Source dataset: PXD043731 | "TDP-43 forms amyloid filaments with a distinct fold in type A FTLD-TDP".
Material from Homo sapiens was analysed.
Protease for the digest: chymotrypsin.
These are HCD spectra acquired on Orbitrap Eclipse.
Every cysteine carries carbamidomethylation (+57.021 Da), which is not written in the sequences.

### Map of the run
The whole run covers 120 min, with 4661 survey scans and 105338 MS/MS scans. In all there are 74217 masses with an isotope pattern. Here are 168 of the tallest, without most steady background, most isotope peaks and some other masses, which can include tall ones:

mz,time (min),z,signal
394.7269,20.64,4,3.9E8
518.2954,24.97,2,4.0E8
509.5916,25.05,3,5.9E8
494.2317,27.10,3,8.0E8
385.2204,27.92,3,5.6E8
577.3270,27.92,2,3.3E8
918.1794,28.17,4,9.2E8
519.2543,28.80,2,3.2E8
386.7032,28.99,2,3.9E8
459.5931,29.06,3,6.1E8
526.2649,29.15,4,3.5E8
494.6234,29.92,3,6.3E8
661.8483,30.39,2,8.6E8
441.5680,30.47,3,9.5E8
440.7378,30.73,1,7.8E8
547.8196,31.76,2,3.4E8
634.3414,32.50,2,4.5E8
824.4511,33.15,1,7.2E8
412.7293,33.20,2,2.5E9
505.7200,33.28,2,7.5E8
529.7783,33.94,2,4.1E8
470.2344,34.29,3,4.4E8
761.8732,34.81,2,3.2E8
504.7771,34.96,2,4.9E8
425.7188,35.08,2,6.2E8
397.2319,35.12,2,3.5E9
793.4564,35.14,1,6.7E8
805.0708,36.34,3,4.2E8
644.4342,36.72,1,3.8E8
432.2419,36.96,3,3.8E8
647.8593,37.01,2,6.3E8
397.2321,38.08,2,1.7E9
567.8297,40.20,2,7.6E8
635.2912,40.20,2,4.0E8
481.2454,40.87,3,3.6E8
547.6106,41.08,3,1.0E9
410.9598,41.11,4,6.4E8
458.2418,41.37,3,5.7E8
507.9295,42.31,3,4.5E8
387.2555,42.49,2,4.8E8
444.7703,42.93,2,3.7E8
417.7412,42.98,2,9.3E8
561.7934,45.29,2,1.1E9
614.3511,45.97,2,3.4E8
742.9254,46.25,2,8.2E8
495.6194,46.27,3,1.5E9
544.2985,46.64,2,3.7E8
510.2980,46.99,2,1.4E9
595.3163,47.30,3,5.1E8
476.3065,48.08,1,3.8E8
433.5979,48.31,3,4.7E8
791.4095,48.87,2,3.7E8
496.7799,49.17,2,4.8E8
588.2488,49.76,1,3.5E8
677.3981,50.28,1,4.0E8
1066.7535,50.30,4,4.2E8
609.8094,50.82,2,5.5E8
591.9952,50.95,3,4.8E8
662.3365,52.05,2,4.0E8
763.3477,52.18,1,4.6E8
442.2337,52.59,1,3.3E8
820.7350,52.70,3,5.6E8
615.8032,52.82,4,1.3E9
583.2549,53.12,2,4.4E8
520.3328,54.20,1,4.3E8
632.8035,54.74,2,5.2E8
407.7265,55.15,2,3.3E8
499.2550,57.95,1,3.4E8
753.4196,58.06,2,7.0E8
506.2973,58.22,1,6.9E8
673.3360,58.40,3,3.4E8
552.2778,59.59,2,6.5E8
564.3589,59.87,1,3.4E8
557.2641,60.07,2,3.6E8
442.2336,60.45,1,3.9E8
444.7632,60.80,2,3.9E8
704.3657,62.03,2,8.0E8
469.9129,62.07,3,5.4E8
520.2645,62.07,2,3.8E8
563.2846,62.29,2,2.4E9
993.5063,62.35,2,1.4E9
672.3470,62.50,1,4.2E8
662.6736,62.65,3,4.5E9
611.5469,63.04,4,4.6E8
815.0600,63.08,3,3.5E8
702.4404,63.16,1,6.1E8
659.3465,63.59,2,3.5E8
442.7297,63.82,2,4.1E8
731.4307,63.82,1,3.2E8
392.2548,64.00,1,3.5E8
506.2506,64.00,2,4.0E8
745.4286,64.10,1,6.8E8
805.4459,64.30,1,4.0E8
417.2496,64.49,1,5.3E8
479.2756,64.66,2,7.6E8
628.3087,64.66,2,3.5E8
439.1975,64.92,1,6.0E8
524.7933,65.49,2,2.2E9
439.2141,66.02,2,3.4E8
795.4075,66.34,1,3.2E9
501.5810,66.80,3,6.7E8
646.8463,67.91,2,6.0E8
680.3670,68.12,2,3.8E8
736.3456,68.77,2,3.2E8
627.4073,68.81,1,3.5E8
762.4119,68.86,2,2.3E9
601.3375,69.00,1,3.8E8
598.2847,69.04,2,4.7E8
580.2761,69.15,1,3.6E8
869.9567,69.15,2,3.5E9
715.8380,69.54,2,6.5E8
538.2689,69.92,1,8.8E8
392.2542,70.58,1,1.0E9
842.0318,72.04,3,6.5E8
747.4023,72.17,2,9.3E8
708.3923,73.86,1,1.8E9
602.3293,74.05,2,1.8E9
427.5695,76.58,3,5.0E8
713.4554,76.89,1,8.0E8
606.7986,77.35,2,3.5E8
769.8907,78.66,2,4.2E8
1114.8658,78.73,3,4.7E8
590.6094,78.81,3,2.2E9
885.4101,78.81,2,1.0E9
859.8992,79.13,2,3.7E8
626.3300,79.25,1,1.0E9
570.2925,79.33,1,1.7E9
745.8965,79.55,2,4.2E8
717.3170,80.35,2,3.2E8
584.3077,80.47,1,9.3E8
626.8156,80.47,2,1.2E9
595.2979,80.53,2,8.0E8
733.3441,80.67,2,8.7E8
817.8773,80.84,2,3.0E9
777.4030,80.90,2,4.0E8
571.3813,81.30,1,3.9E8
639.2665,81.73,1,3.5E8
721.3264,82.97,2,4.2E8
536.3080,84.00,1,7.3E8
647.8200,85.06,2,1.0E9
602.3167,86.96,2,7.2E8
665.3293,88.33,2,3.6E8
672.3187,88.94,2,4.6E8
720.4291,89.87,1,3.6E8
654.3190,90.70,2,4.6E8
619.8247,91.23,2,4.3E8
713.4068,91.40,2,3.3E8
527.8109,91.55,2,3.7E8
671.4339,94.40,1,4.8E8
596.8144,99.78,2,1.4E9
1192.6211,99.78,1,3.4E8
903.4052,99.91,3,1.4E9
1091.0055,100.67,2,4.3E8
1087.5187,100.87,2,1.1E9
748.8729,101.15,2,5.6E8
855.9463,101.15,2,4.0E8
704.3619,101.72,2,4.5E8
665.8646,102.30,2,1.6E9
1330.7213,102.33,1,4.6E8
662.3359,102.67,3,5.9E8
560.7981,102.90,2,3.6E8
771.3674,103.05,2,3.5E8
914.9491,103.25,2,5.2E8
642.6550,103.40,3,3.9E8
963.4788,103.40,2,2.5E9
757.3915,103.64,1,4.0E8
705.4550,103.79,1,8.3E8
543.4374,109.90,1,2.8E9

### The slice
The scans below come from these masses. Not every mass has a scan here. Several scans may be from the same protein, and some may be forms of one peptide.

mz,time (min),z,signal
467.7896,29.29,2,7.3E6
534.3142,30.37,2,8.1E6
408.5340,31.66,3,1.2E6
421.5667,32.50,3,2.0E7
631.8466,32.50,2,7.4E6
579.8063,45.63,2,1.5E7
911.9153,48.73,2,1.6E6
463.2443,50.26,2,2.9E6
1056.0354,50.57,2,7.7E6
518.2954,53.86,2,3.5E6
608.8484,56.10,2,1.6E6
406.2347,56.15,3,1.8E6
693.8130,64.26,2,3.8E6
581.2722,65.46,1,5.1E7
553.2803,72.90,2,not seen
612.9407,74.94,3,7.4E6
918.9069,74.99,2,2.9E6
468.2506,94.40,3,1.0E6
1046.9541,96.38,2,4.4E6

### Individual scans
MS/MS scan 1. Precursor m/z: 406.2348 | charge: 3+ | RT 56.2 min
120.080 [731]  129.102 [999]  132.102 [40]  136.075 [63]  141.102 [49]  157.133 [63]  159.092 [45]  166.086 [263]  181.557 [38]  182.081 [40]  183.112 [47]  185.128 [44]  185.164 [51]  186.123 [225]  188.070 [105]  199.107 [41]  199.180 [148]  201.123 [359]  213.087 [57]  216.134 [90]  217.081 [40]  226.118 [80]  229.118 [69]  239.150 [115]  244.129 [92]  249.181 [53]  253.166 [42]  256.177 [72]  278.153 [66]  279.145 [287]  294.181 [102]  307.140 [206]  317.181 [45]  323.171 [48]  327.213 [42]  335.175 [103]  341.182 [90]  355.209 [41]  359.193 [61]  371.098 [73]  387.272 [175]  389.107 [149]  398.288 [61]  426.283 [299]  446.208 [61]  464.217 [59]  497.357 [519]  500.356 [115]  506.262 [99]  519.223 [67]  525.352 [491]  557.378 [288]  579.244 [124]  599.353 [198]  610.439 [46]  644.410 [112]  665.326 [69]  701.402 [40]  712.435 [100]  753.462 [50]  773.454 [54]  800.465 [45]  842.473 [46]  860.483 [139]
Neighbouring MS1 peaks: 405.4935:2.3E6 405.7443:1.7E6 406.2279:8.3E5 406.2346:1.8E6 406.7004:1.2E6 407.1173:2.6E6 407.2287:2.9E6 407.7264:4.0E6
Peaks accounted for: 132.102 is y1; 201.123 is a2; 229.118 is b2; 387.272 is y3; 500.356 is y4; 557.378 is y5; 644.410 is y6; 773.454 is y7; 842.473 is y8-H2O; 860.483 is y8
Proposed peptides: {"DIKSESGLRVL": 0.99}

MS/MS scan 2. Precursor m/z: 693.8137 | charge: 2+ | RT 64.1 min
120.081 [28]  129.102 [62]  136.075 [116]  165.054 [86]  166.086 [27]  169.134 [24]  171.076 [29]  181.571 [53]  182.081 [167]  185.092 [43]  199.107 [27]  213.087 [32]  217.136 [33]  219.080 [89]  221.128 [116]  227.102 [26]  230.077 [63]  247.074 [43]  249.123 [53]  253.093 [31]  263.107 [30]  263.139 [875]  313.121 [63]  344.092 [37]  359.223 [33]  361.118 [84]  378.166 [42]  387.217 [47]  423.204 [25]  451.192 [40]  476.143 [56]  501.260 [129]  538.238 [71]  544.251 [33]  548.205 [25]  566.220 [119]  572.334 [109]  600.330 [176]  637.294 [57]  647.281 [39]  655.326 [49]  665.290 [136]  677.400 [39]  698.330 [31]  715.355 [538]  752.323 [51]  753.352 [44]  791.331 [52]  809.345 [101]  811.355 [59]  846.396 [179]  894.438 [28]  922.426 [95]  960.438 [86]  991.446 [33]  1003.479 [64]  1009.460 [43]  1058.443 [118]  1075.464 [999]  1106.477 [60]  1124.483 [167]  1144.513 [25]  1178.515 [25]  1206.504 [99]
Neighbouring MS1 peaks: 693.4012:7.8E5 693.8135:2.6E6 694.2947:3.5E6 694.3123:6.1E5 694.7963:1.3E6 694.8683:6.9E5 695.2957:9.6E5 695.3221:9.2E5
Peaks accounted for: 120.081 is imm F; 166.086 is y1; 185.092 is b2; 263.139 is y2; 378.166 is y3; 451.192 is b4; 548.205 is b5-H2O; 566.220 is b5; 637.294 is a6; 647.281 is b6-H2O; 665.290 is b6; 752.323 is b7; 791.331 is b8-H2O; 809.345 is b8; 922.426 is b9; 991.446 is b10-H2O; 1009.460 is b10; 1106.477 is b11-H2O; 1124.483 is b11
Proposed peptides: {"SPEHDVSGISDPF": 0.99}

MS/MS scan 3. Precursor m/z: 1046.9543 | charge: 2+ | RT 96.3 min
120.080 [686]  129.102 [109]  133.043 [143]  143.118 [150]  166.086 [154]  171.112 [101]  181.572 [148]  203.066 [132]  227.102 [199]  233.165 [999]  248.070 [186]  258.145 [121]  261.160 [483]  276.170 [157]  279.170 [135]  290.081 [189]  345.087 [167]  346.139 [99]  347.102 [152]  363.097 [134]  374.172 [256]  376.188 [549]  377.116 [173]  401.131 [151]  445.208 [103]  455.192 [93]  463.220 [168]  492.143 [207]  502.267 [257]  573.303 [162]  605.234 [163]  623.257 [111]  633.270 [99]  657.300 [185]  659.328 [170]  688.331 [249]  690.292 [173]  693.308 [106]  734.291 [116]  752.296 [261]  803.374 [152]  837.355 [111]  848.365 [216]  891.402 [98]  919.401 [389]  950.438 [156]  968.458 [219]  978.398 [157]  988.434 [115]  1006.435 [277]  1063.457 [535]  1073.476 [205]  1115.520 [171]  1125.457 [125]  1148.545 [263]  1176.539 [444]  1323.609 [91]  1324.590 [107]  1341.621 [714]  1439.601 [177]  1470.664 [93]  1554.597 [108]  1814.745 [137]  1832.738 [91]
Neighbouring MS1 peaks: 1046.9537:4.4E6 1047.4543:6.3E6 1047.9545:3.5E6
Peaks accounted for: 120.080 is imm F; 133.043 is imm C(cam); 143.118 is internal-GI-CO; 166.086 is y1; 171.112 is internal-GI; 203.066 is internal-DS; 227.102 is internal-EP; 233.165 is a2; 248.070 is internal-SC; 258.145 is internal-SGI; 261.160 is b2; 276.170 is internal-FK; 279.170 is y2; 290.081 is internal-CE; 345.087 is internal-DSC-H2O; 347.102 is internal-ADC; 363.097 is internal-DSC; 374.172 is internal-PEF; 376.188 is b3; 377.116 is internal-SCE; 445.208 is b4-H2O; 463.220 is b4; 492.143 is internal-DSCE; 502.267 is internal-PEFK; 573.303 is internal-PEFKA; 605.234 is b5-H2O; 623.257 is b5; 688.331 is internal-PEFKAD; 734.291 is b6-H2O; 752.296 is b6; 950.438 is y9-H2O; 968.458 is y9; 978.398 is b8; 1115.520 is y10; 1125.457 is b9; 1323.609 is y12-H2O; 1324.590 is b11; 1341.621 is y12; 1439.601 is b12; 1470.664 is y13; 1814.745 is b16; 1832.738 is y16
Proposed peptides: {"FLDSCEPEFKADCASGIF": 0.99}

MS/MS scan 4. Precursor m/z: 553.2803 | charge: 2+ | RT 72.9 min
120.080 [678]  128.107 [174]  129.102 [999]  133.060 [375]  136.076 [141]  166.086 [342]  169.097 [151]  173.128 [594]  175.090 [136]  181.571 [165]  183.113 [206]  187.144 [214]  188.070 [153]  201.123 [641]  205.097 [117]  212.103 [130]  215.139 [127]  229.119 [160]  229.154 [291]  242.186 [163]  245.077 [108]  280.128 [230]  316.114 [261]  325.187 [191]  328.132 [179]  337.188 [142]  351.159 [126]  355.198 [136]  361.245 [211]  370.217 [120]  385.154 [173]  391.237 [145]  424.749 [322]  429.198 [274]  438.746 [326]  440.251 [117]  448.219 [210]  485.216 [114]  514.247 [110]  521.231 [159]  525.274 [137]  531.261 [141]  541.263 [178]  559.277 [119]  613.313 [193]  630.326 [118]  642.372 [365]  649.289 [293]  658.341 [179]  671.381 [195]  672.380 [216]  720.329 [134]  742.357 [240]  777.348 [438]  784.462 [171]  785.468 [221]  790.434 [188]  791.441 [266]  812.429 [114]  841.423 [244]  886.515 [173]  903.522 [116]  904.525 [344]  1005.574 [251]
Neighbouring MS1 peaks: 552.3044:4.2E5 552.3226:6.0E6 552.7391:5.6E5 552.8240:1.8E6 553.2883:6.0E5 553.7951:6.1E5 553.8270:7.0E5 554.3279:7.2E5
Peaks accounted for: 120.080 is imm F; 133.060 is y1; 280.128 is y2; 448.219 is y4; 541.263 is b6-H2O; 559.277 is b6; 658.341 is b7
Proposed peptides: {"SPSSSIVPAFN": 0.75}

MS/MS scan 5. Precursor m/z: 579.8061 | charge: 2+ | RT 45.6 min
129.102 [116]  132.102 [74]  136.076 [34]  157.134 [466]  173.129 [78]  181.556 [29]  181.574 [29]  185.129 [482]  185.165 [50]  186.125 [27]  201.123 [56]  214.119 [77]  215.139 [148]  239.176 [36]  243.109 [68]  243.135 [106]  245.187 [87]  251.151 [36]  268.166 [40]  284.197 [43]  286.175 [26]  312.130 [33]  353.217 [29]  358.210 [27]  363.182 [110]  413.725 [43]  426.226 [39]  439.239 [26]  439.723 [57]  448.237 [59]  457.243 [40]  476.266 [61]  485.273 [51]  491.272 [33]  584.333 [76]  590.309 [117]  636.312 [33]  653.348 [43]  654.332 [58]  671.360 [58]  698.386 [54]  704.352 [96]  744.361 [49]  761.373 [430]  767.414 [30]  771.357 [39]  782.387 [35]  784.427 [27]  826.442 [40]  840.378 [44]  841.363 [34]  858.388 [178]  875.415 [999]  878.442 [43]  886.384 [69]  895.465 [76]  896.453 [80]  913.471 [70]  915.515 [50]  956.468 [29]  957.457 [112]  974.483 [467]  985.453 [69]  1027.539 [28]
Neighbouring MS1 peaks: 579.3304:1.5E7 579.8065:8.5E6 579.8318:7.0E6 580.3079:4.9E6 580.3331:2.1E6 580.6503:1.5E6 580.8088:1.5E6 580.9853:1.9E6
Peaks accounted for: 157.134 is a2; 185.129 is b2; 186.125 is internal-VN-CO; 214.119 is internal-VN; 284.197 is b3; 363.182 is y3; 476.266 is y4; 590.309 is y5; 704.352 is y6; 761.373 is y7; 858.388 is y8-NH3; 875.415 is y8; 957.457 is y9-NH3; 974.483 is y9
Proposed peptides: {"ALVNGNNIRGM": 0.99}

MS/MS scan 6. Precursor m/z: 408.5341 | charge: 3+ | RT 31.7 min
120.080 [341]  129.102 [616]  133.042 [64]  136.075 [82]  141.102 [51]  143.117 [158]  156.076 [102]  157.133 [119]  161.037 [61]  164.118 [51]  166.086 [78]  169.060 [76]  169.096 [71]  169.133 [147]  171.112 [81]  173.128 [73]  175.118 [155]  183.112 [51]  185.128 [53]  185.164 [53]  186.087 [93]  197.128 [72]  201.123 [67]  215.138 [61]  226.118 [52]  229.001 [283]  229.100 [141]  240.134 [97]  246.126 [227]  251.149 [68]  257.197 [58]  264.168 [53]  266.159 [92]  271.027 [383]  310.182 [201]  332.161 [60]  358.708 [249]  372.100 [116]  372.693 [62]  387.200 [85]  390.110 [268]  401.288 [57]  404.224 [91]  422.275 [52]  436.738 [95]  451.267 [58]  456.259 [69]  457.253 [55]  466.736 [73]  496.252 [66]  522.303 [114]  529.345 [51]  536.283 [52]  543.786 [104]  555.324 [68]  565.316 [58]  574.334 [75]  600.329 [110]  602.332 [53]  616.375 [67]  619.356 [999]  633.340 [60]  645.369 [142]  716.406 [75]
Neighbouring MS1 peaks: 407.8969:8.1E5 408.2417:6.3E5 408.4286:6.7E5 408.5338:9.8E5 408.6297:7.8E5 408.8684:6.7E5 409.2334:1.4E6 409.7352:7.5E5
Peaks accounted for: no ion series assigned
Proposed peptides: no confident match

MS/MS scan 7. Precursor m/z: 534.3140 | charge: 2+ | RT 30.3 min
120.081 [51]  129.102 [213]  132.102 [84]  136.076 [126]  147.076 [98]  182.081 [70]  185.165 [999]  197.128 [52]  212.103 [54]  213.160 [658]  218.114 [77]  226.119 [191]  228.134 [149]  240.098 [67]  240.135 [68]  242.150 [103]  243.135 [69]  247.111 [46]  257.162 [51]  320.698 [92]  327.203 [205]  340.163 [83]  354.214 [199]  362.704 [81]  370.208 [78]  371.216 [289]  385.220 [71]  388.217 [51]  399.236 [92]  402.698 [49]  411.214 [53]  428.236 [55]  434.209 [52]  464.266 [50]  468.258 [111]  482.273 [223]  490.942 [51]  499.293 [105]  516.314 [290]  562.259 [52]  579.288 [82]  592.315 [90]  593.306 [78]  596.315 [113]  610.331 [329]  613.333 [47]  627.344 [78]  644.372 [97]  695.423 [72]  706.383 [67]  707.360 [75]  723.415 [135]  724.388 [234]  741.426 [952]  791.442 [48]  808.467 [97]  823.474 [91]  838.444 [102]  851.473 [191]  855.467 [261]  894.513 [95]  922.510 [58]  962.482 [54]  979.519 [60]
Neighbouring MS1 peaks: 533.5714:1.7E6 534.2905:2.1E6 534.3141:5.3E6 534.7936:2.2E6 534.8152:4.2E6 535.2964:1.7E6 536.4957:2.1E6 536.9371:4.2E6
Peaks accounted for: 132.102 is y1; 185.165 is a2; 212.103 is internal-NP; 213.160 is b2; 226.119 is internal-PQ; 228.134 is internal-LN; 242.150 is y2-H2O; 243.135 is y2-NH3; 257.162 is internal-QK; 327.203 is b3; 340.163 is internal-NPQ; 354.214 is internal-PQK; 362.704 is y6-NH3++; 370.208 is y3-H2O; 371.216 is y6++; 385.220 is internal-QKQ; 388.217 is y3; 428.236 is y7++; 468.258 is internal-NPQK; 482.273 is internal-PQKQ; 516.314 is y4; 610.331 is internal-PQKQQ; 627.344 is y5-NH3; 644.372 is y5; 741.426 is y6; 791.442 is b7-NH3; 808.467 is b7; 838.444 is y7-NH3; 855.467 is y7
Proposed peptides: {"VLNPQKQQL": 0.99}

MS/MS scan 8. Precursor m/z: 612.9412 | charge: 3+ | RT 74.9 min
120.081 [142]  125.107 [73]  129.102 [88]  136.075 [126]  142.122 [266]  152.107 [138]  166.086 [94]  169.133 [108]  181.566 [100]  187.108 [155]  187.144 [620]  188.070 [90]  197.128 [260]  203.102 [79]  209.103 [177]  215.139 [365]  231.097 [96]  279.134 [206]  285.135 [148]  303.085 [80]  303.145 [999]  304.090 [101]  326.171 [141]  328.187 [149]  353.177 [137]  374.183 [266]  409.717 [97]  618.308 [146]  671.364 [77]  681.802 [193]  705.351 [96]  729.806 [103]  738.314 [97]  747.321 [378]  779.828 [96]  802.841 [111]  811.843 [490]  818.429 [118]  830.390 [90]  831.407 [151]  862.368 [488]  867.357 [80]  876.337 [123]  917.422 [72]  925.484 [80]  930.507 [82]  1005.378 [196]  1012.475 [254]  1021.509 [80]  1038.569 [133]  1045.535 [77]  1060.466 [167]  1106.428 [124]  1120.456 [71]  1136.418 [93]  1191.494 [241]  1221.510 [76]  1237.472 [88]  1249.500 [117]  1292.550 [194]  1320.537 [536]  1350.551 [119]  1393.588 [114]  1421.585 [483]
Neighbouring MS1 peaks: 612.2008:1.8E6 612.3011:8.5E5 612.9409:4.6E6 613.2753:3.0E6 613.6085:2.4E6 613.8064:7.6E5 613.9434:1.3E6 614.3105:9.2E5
Peaks accounted for: 120.081 is imm F; 166.086 is y1; 187.144 is a2; 197.128 is b2-H2O; 203.102 is internal-TE-CO; 209.103 is internal-AH; 215.139 is b2; 231.097 is internal-TE; 285.135 is y2-H2O; 303.145 is y2; 326.171 is b3-H2O; 374.183 is y3; 618.308 is y5; 681.802 is y11++; 738.314 is y12-H2O++; 747.321 is y12++; 802.841 is y13-H2O++; 811.843 is y13++; 830.390 is y7; 862.368 is y14++; 917.422 is y8; 1350.551 is b11
Proposed peptides: {"LTEMCERSPDMLAHF": 0.99}

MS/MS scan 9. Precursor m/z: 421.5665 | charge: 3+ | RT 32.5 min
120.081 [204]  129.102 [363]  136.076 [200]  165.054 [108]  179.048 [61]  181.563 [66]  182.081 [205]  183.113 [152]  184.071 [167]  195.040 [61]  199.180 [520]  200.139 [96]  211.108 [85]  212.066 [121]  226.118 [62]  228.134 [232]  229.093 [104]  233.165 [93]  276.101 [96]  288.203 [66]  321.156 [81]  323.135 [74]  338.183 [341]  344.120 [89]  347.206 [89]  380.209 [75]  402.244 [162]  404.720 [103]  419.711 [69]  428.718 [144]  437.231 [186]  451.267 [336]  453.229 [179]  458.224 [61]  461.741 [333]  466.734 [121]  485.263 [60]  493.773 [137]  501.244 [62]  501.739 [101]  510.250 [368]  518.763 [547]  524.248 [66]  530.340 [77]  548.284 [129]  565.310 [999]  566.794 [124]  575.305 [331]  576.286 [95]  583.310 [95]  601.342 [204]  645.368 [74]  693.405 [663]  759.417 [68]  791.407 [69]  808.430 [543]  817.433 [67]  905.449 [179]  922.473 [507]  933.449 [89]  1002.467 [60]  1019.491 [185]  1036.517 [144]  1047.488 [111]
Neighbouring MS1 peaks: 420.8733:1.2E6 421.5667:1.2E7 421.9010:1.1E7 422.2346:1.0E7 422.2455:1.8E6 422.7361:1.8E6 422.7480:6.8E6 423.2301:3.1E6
Peaks accounted for: 136.076 is imm Y; 182.081 is y1; 199.180 is a2; 200.139 is internal-LN-CO; 228.134 is internal-LN; 229.093 is internal-NN; 321.156 is y2-NH3; 338.183 is y2; 344.120 is internal-NND; 347.206 is y5++; 404.720 is y6++; 451.267 is y3; 453.229 is y7-NH3++; 461.741 is y7++; 510.250 is y8-NH3++; 518.763 is y8++; 548.284 is y4-NH3; 565.310 is y4; 566.794 is y9-NH3++; 575.305 is y9++; 693.405 is y5; 791.407 is y6-NH3; 808.430 is y6; 905.449 is y7-NH3; 922.473 is y7; 1019.491 is y8-NH3; 1036.517 is y8
Proposed peptides: {"LLNNDKNIRY": 0.99}

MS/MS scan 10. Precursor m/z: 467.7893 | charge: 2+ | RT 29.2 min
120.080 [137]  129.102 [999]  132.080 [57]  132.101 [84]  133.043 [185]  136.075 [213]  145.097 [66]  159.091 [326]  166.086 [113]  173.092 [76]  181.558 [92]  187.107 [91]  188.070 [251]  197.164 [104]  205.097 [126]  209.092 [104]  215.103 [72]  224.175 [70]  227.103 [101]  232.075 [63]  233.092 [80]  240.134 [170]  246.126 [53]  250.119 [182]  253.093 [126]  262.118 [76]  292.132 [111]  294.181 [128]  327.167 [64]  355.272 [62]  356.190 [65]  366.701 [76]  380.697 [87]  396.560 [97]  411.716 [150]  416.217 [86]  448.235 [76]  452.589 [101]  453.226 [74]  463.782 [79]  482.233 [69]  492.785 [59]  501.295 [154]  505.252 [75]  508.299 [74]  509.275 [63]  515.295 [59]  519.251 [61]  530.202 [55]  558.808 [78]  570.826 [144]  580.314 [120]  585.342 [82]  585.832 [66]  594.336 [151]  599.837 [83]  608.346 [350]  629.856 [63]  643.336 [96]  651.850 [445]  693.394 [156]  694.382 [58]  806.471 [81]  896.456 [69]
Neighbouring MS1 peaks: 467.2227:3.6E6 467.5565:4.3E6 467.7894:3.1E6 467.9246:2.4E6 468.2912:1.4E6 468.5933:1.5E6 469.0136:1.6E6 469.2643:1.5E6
Peaks accounted for: 120.080 is imm F; 166.086 is y1; 224.175 is b2-H2O; 294.181 is y2; 355.272 is b3; 509.275 is y4; 580.314 is y5; 693.394 is y6; 806.471 is y7
Proposed peptides: {"KLIASQKF": 0.90}

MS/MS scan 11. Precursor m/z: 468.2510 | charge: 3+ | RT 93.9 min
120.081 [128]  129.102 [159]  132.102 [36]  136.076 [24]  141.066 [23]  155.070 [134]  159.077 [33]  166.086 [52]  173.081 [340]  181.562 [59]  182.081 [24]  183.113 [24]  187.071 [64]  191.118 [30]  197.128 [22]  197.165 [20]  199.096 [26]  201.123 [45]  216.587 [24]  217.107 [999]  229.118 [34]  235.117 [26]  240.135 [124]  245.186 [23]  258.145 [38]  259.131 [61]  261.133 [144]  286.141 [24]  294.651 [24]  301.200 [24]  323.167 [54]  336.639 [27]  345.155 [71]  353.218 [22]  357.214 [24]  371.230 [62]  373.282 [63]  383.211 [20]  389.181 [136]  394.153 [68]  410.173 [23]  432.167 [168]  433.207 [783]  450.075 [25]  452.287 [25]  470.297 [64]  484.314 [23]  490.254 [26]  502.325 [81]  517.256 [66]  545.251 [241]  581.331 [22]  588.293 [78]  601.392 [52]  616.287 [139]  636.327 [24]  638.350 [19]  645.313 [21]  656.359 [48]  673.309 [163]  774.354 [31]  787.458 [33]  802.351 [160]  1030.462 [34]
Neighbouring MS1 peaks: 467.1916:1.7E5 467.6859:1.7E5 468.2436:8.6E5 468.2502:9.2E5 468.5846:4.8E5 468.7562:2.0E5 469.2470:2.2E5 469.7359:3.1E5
Peaks accounted for: 132.102 is y1; 216.587 is b3++; 245.186 is y2; 286.141 is internal-GEV; 301.200 is y5++; 353.218 is internal-EKL-H2O; 357.214 is internal-VEK; 371.230 is internal-EKL; 373.282 is y3; 432.167 is b3; 470.297 is internal-VEKL; 484.314 is y4-H2O; 502.325 is y4; 517.256 is a4; 545.251 is b4; 588.293 is a5; 601.392 is y5; 616.287 is b5; 636.327 is b11++; 645.313 is a6; 673.309 is b6; 774.354 is a7; 787.458 is y7; 802.351 is b7; 1030.462 is b9
Proposed peptides: {"CRDLAGEVEKLL": 0.99}

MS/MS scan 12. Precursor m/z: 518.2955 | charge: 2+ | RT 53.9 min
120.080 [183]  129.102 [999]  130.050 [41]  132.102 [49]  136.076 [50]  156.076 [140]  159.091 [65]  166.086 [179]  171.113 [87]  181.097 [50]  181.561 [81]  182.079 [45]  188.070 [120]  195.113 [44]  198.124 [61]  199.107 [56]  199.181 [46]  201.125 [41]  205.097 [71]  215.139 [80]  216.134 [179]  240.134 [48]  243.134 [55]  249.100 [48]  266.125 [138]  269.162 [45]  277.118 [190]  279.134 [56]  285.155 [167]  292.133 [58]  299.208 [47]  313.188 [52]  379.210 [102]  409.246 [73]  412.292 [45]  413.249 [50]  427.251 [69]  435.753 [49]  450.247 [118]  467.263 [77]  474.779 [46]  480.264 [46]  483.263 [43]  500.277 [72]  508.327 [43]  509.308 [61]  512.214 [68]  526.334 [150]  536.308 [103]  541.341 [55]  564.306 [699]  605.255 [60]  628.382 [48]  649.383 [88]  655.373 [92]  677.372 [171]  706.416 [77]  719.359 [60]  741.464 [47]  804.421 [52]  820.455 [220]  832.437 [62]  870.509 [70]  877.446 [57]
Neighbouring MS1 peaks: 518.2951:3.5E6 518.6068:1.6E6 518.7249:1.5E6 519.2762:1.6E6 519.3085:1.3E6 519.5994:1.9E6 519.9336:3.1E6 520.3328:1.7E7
Peaks accounted for: 120.080 is imm F; 166.086 is y1; 198.124 is b2-H2O; 199.107 is b2-NH3; 216.134 is b2; 277.118 is y2-H2O; 285.155 is internal-NGL; 299.208 is internal-GLK; 412.292 is internal-GLKI; 413.249 is internal-KNGL; 427.251 is b8-NH3++; 435.753 is b8++; 474.779 is y8++; 483.263 is b5-NH3; 500.277 is b5; 536.308 is y4; 628.382 is b6; 649.383 is y5; 706.416 is y6; 741.464 is b7; 820.455 is y7; 870.509 is b8
Proposed peptides: {"SKNGLKIEF": 0.99}

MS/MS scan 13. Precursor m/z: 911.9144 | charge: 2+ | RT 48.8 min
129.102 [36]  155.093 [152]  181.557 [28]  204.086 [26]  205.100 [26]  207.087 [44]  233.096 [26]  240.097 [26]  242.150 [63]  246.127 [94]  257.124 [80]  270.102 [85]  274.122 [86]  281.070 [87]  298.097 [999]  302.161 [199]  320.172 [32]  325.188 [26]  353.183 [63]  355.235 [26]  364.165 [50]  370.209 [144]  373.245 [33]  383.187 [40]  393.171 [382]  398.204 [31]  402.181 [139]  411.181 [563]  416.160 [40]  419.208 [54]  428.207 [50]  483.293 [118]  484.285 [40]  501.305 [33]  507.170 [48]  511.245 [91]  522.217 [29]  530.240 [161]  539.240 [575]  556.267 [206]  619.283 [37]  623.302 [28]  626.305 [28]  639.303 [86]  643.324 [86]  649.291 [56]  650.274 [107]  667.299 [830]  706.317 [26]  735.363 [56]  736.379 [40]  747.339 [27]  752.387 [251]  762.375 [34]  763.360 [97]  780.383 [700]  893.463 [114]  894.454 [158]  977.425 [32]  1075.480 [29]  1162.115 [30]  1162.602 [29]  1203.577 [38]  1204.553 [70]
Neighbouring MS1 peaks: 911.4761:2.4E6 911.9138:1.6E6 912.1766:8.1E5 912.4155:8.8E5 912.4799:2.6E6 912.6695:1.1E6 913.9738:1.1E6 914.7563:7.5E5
Peaks accounted for: 205.100 is a2; 233.096 is b2; 507.170 is b4; 619.283 is y5; 706.317 is b12-NH3++; 977.425 is b8; 1075.480 is y9; 1203.577 is y10; 1204.553 is b10
Proposed peptides: {"MTNCIKNDLNHSTQF": 0.90}

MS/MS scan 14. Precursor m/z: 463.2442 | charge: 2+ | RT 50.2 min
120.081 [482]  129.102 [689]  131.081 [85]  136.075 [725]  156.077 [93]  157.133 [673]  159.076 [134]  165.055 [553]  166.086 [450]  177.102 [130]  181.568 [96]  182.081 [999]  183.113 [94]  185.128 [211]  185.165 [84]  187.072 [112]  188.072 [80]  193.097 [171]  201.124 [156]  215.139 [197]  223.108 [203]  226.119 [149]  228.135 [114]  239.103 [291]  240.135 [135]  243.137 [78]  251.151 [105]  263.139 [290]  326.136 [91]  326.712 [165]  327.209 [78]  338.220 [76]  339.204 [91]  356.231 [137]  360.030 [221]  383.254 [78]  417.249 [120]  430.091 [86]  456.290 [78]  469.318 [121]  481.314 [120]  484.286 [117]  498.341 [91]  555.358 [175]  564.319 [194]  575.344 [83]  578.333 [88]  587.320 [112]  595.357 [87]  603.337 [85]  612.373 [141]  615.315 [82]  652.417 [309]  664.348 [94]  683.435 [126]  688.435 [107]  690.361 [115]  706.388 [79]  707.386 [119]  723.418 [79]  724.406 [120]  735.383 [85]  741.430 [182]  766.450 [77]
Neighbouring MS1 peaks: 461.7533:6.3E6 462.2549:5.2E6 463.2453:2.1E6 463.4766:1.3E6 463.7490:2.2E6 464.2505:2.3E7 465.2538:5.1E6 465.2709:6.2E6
Peaks accounted for: 136.075 is imm Y; 182.081 is y1; 226.119 is b2-NH3; 239.103 is y2; 326.136 is y3; 338.220 is b3-H2O; 339.204 is b3-NH3; 356.231 is b3; 469.318 is b4
Proposed peptides: {"KNLIMSGY": 0.95}

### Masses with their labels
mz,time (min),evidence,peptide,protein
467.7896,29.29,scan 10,KLIASQKF,AP1G1
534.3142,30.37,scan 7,VLNPQKQQL,AP1G1
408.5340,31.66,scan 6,unknown,-
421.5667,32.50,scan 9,LLNNDKNIRY,AP1G1
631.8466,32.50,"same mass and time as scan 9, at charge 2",LLNNDKNIRY,AP1G1
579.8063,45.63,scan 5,ALVNGNNIRGM,AP1G1
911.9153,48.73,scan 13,MTNCIKNDLNHSTQF,AP1G1
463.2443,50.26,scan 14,KNLIMSGY,AP1G1
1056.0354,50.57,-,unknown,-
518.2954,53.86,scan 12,SKNGLKIEF,AP1G1
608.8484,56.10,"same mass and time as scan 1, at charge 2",DIKSESGLRVL,AP1G1
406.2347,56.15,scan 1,DIKSESGLRVL,AP1G1
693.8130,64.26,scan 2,SPEHDVSGISDPF,AP1G1
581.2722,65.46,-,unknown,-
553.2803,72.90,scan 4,SPSSSIVPAFN (uncertain),"AP1G1, if the peptide is right"
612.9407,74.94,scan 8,LTEMCERSPDMLAHF,AP1G1
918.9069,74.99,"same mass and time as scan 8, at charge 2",LTEMCERSPDMLAHF,AP1G1
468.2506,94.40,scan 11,CRDLAGEVEKLL,AP1G1
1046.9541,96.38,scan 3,FLDSCEPEFKADCASGIF,AP1G1

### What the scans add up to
- Scans 1, 2, 3, 5, 7, 8, 9, 10, 11, 12, 13 and 14: 12 peptides of AP-1 complex subunit gamma-1 (AP1G1, O43747). These scans cover residues 72-79, 103-117, 135-146, 198-212, 224-244, 298-308, 317-326, 371-381, 388-405, 711-719 and 784-792 of its 822 residues. Scan 4 may belong here too.